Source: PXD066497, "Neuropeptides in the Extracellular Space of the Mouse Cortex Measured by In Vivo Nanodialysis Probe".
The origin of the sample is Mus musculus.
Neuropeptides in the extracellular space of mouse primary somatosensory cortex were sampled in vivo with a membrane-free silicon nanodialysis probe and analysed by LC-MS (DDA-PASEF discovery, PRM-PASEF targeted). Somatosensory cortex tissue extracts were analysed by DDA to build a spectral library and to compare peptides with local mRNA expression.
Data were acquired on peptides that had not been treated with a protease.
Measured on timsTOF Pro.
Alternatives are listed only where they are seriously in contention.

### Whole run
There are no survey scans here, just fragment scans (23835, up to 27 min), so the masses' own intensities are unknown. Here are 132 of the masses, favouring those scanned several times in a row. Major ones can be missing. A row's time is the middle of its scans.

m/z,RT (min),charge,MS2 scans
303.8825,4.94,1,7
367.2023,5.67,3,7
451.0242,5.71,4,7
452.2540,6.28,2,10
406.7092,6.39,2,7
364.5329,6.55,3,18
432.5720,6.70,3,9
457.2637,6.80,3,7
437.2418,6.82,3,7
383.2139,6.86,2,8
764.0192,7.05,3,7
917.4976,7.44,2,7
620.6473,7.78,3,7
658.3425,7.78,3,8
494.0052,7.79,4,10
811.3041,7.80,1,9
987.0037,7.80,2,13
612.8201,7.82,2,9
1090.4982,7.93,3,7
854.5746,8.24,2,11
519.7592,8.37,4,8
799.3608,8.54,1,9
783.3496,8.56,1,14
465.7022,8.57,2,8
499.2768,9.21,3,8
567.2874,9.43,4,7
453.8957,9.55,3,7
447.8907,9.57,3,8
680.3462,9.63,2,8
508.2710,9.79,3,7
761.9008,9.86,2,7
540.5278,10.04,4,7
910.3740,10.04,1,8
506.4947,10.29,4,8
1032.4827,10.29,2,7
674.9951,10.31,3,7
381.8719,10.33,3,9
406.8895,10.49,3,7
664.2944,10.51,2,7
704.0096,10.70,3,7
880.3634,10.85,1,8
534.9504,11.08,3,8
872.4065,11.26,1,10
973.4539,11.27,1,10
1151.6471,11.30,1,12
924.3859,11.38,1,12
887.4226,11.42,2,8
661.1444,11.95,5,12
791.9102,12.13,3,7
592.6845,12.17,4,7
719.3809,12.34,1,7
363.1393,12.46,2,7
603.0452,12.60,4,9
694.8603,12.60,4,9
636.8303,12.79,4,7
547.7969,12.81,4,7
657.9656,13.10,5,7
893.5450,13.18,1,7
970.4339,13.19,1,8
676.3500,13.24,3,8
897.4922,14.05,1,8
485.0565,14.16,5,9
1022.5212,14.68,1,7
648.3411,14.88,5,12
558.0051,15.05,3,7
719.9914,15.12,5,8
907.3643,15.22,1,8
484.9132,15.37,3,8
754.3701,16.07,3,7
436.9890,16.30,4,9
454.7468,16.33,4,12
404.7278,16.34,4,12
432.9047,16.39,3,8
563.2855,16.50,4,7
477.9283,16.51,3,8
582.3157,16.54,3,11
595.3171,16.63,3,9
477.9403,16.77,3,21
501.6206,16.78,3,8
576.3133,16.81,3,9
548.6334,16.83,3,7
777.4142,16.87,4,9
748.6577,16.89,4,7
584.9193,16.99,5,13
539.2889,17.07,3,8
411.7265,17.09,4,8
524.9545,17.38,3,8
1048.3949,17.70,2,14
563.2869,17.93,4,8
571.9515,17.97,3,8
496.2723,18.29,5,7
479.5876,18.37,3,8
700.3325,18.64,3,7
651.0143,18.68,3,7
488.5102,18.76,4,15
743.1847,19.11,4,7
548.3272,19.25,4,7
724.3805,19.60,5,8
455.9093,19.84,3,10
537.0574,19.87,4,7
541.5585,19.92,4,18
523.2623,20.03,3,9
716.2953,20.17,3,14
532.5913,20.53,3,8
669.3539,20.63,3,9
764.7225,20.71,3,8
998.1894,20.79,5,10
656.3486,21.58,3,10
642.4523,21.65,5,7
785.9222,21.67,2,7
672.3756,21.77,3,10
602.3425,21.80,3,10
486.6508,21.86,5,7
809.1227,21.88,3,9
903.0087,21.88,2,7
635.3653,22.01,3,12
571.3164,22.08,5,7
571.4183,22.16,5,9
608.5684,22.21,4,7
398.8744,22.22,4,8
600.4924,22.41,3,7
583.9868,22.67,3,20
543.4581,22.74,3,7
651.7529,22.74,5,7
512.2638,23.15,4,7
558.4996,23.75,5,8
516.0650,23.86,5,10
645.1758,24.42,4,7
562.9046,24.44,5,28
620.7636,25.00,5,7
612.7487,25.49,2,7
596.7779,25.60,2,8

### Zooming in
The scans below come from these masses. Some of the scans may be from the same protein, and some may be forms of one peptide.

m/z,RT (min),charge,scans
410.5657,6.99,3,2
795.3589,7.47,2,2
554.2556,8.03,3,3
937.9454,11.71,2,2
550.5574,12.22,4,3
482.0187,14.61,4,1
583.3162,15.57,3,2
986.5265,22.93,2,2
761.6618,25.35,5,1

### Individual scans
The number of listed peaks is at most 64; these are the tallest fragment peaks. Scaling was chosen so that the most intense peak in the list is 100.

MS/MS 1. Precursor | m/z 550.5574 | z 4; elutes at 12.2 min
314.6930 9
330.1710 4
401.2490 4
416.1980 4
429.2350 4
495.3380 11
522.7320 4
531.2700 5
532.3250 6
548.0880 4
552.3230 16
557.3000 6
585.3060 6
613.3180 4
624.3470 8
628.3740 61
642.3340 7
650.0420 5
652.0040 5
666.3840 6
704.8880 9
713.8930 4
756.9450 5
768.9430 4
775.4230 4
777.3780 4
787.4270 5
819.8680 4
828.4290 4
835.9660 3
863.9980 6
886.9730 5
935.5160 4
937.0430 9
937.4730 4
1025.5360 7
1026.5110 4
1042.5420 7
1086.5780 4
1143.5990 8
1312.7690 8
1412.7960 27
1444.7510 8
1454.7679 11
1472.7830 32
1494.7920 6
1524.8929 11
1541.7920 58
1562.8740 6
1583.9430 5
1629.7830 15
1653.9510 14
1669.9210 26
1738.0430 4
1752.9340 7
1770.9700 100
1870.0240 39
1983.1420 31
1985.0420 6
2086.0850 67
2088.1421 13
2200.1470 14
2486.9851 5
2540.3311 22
Top hit: ICIVTKEGIREETVPLRKD
Reliability: 90%
Lower-ranked matches: nothing close
From: Proteasome subunit beta type-1 (Psmb1, O09061)
Assignments: 1770.9700 y15, 628.3740 y5, 1870.0240 y16, 1472.7830 b13, 1983.1420 y17, 1412.7960 y12, 1669.9210 y14, 495.3380 internal PLRK, 1454.7679 b13-H2O, 314.6930 y5++, 1752.9340 y15-H2O, 787.4270 b7, 935.5160 y16++, 1086.5780 y9

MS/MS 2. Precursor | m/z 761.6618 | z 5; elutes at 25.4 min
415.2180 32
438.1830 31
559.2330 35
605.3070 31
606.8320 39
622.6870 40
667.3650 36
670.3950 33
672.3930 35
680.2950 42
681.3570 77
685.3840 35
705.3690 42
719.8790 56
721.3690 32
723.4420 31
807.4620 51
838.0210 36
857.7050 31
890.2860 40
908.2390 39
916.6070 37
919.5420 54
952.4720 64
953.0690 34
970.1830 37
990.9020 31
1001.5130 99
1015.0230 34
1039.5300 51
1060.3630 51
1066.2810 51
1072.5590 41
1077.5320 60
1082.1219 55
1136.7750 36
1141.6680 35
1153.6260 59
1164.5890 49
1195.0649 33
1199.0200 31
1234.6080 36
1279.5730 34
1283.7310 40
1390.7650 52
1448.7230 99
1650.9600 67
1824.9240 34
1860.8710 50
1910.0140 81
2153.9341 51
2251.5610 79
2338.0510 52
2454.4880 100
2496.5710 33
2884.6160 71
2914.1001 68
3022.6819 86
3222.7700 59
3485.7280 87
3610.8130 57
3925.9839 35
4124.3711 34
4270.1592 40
Top hit: no confident match

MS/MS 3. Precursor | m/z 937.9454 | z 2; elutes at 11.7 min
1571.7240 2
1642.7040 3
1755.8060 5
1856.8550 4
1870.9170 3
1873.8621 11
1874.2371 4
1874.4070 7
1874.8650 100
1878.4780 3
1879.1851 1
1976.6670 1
Top hit: SSGAHGEEGSARMWKALT
Reliability: 60%
Lower-ranked matches: something unlisted (prob. 40%)
From: Cytochrome c oxidase subunit 6A1, mitochondrial (Cox6a1, P43024), if the peptide is right
Assignments: 1755.8060 b17, 1571.7240 b15

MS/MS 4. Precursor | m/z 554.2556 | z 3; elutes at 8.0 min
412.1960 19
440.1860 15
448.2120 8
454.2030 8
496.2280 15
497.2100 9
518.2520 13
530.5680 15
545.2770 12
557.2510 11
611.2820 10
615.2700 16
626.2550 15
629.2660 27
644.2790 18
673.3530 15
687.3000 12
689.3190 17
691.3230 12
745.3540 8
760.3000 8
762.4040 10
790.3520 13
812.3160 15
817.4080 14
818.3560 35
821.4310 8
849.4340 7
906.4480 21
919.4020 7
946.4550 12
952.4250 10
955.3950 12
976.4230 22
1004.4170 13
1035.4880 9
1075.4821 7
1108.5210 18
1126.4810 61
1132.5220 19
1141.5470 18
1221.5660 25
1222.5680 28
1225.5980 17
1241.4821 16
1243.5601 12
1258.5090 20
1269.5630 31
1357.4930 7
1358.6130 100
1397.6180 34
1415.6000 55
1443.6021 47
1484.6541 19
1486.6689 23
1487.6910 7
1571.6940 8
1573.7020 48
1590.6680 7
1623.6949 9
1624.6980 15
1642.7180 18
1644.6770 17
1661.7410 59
Top hit: SSGAHGEEGSARMWKA
Reliability: 99%
Lower-ranked matches: nothing close
From: Cytochrome c oxidase subunit 6A1, mitochondrial (Cox6a1, P43024)
Assignments: 1358.6130 y12, 1126.4810 b12, 1415.6000 a14, 1573.7020 y15, 1443.6021 b14, 1222.5680 y11 13C, 629.2660 b13++, 1221.5660 y11, 1486.6689 y14, 906.4480 y8, 496.2280 y14+++, 812.3160 b9, 626.2550 b7, 440.1860 b5, 518.2520 y9++, 762.4040 y6, 611.2820 y11++, 497.2100 b6, 1035.4880 y9, 1571.6940 b15, 849.4340 y7

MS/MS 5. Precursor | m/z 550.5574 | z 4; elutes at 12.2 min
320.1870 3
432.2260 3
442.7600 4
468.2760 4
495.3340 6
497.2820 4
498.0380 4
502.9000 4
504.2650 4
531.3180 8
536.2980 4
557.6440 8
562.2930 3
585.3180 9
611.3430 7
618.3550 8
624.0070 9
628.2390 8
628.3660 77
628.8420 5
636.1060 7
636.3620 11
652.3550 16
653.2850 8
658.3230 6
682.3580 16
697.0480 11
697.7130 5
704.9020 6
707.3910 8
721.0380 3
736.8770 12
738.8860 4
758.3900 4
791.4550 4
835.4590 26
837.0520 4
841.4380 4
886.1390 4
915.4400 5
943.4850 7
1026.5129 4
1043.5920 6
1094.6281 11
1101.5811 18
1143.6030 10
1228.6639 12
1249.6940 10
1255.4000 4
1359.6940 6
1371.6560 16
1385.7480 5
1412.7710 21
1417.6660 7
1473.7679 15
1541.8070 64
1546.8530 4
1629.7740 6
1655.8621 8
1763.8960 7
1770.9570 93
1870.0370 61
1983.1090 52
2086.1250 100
The same precursor as scan 1 and at about the same time. Shared peaks include scan 1's y5, y12, y15, y16 and y17.
Top hit: ICIVTKEGIREETVPLRKD
Reliability: 99%
Lower-ranked matches: nothing close
From: Proteasome subunit beta type-1 (Psmb1, O09061)
Assignments: 2086.1250 y18, 1770.9570 y15, 628.3660 y5, 1541.8070 y13, 1870.0370 y16, 1983.1090 y17, 835.4590 y14++, 1412.7710 y12, 736.8770 b13++, 624.0070 y16+++, 531.3180 y4, 611.3430 y5-NH3, 495.3340 internal PLRK

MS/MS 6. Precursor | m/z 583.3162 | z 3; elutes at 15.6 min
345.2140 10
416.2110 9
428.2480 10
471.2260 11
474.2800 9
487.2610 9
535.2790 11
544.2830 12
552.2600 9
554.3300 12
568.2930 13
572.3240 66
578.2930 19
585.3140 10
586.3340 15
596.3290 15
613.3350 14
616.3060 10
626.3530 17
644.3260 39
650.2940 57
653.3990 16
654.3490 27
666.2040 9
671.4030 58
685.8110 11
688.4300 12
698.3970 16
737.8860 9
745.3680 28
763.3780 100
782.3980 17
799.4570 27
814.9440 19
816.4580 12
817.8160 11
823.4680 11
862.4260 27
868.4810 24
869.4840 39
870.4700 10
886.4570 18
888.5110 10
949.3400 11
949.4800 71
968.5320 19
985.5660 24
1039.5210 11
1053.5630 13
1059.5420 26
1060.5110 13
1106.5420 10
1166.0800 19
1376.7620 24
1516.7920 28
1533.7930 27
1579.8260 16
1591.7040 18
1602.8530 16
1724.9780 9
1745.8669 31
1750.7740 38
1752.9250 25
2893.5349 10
Top hit: TLKTQVQSVIDKASET
Reliability: 90%
Lower-ranked matches: nothing close
From: Apolipoprotein A-I (Apoa1, Q00623)
Assignments: 763.3780 y7, 949.4800 y9, 671.4030 b6, 650.2940 y6, 869.4840 b8-NH3, 644.3260 y12-NH3++, 1516.7920 y14-NH3, 745.3680 y7-H2O, 799.4570 b7, 1533.7930 y14, 1059.5420 y10-H2O, 985.5660 b9, 868.4810 b8-H2O, 814.9440 b15++, 968.5320 b9-NH3, 653.3990 b6-H2O, 698.3970 b13-NH3++, 1060.5110 y10-NH3, 554.3300 b5-H2O, 535.2790 y5, 428.2480 internal QSVI, 416.2110 internal KASE

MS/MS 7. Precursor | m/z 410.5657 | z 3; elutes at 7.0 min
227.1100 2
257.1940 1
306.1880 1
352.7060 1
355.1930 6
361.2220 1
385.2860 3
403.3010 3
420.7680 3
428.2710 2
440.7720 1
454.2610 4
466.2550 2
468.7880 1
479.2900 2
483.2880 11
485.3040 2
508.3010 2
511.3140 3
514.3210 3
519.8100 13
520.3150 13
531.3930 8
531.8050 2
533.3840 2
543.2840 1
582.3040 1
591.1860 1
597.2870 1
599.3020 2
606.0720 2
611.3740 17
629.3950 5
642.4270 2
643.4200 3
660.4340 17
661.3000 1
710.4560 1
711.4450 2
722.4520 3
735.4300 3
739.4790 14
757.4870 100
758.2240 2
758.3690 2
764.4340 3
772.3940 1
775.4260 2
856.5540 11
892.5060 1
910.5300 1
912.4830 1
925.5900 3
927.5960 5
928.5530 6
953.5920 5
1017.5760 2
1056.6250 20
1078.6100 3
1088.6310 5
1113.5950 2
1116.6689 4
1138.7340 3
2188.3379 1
Top hit: (ac)-MEAVPEKKKK
Reliability: 99%
Lower-ranked matches: nothing close
From: Large ribosomal subunit protein uL30 (Rpl7, P14148)
Assignments: 757.4870 y6, 1056.6250 y9, 660.4340 y5, 739.4790 y6-H2O, 520.3150 y9-H2O++ 13C, 519.8100 y9-H2O++, 483.2880 internal PEKK, 856.5540 y7, 531.3930 y4, 355.1930 internal PEK, 927.5960 y8, 454.2610 internal VPEK, 403.3010 y3, 385.2860 y3-H2O, 642.4270 y5-H2O, 257.1940 y2-H2O

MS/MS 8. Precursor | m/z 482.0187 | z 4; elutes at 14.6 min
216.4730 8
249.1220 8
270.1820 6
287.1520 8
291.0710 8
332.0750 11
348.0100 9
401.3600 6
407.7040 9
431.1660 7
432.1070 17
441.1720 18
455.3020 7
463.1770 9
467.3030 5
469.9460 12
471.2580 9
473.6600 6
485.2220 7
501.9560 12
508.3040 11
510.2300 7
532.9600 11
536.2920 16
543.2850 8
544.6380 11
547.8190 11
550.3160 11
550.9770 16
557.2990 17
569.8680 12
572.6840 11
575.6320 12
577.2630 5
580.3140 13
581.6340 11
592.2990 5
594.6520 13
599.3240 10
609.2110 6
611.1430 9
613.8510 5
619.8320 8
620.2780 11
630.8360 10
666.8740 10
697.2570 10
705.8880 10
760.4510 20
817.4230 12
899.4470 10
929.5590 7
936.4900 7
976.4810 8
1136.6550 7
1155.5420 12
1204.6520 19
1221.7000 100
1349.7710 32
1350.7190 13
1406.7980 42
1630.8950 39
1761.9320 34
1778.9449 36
Top hit: FEELGKGAFSVVRRCVK
Reliability: 80%
Lower-ranked matches: GVLAAGRRAHHLEVREPG (prob. 5%); something unlisted (prob. 15%)
From: Calcium/calmodulin-dependent protein kinase type II subunit alpha (Camk2a, P11798) (or a close relative), if the peptide is right
Assignments (top candidate): 1221.7000 y11, 1406.7980 y13, 1630.8950 y15-H2O, 1778.9449 b16, 1761.9320 b16-NH3, 1349.7710 y12, 760.4510 y6, 1204.6520 y11-NH3, 550.3160 y15+++, 666.8740 y12-NH3++, 407.7040 b8-H2O++, 249.1220 a2

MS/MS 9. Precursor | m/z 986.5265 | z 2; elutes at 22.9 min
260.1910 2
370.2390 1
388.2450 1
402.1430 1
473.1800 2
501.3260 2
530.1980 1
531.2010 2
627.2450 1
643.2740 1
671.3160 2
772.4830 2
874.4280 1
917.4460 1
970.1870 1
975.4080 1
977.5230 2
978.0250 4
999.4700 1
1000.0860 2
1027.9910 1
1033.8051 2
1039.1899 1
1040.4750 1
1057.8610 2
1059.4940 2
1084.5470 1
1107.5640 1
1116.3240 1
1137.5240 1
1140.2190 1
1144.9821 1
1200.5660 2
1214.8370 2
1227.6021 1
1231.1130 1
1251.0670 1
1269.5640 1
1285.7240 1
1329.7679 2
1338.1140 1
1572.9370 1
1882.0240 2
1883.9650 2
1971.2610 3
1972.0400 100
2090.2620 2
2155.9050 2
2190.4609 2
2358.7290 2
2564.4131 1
Top hit: (ac)-MNNAGLNSEKVSALIQKL
Reliability: 90%
Lower-ranked matches: nothing close
From: Bleomycin hydrolase (Blmh, Q8R016)
Assignments: 1972.0400 precursor, 978.0250 precursor-NH3++, 473.1800 b4, 977.5230 precursor-H2O++, 671.3160 b13-NH3++, 1200.5660 b11, 772.4830 y7, 1329.7679 y12, 1269.5640 b12-H2O, 643.2740 b6, 530.1980 b5, 402.1430 b3

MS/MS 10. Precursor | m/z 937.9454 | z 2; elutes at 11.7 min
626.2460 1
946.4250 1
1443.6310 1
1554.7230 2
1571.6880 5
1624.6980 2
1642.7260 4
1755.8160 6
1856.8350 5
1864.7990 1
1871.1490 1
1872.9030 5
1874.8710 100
Top hit: SSGAHGEEGSARMWKALT
Reliability: 90%
Lower-ranked matches: nothing close
From: Cytochrome c oxidase subunit 6A1, mitochondrial (Cox6a1, P43024)
Assignments: 1874.8710 precursor, 1755.8160 b17, 1571.6880 b15, 1642.7260 b16, 1624.6980 b16-H2O, 1554.7230 y14-H2O, 626.2460 b7

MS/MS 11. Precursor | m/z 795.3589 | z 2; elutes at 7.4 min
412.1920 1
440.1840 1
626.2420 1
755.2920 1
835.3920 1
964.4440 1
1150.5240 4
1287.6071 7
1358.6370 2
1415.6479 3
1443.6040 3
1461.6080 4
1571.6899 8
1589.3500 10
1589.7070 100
Relative to scan 4, the neutral mass is about 71.04 Da lighter. Recurring here: scan 4's b5, b7 and b14. Shifted by that mass: that scan's y11 to 1150.5240 (y10 here), y14 to 1415.6479 (y13 here).
Top hit: SSGAHGEEGSARMWK
Reliability: 99%
Lower-ranked matches: nothing close
From: Cytochrome c oxidase subunit 6A1, mitochondrial (Cox6a1, P43024)
Assignments: 1589.7070 precursor, 1287.6071 y11, 1150.5240 y10, 1415.6479 y13, 1443.6040 b14, 1358.6370 y12, 440.1840 b5, 412.1920 a5, 626.2420 b7, 755.2920 b8

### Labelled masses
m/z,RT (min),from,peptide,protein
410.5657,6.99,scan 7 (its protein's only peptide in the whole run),(ac)-MEAVPEKKKK,Rpl7 (rests on one peptide)
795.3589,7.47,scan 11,SSGAHGEEGSARMWK,Cox6a1
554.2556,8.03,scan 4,SSGAHGEEGSARMWKA,Cox6a1
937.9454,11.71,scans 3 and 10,SSGAHGEEGSARMWKALT,Cox6a1
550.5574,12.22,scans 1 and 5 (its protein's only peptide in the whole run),ICIVTKEGIREETVPLRKD,Psmb1 (rests on one peptide)
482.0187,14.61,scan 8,FEELGKGAFSVVRRCVK (uncertain),"Camk2a (or a close relative), if the peptide is right"
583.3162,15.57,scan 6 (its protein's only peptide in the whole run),TLKTQVQSVIDKASET,Apoa1 (rests on one peptide)
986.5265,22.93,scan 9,(ac)-MNNAGLNSEKVSALIQKL,Blmh
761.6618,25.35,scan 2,unknown,-

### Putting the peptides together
- Scans 4, 10 and 11: 3 peptides of Cytochrome c oxidase subunit 6A1, mitochondrial (Cox6a1, P43024). These scans cover residues 27-44 of its 111 residues. Scan 3 may belong here too.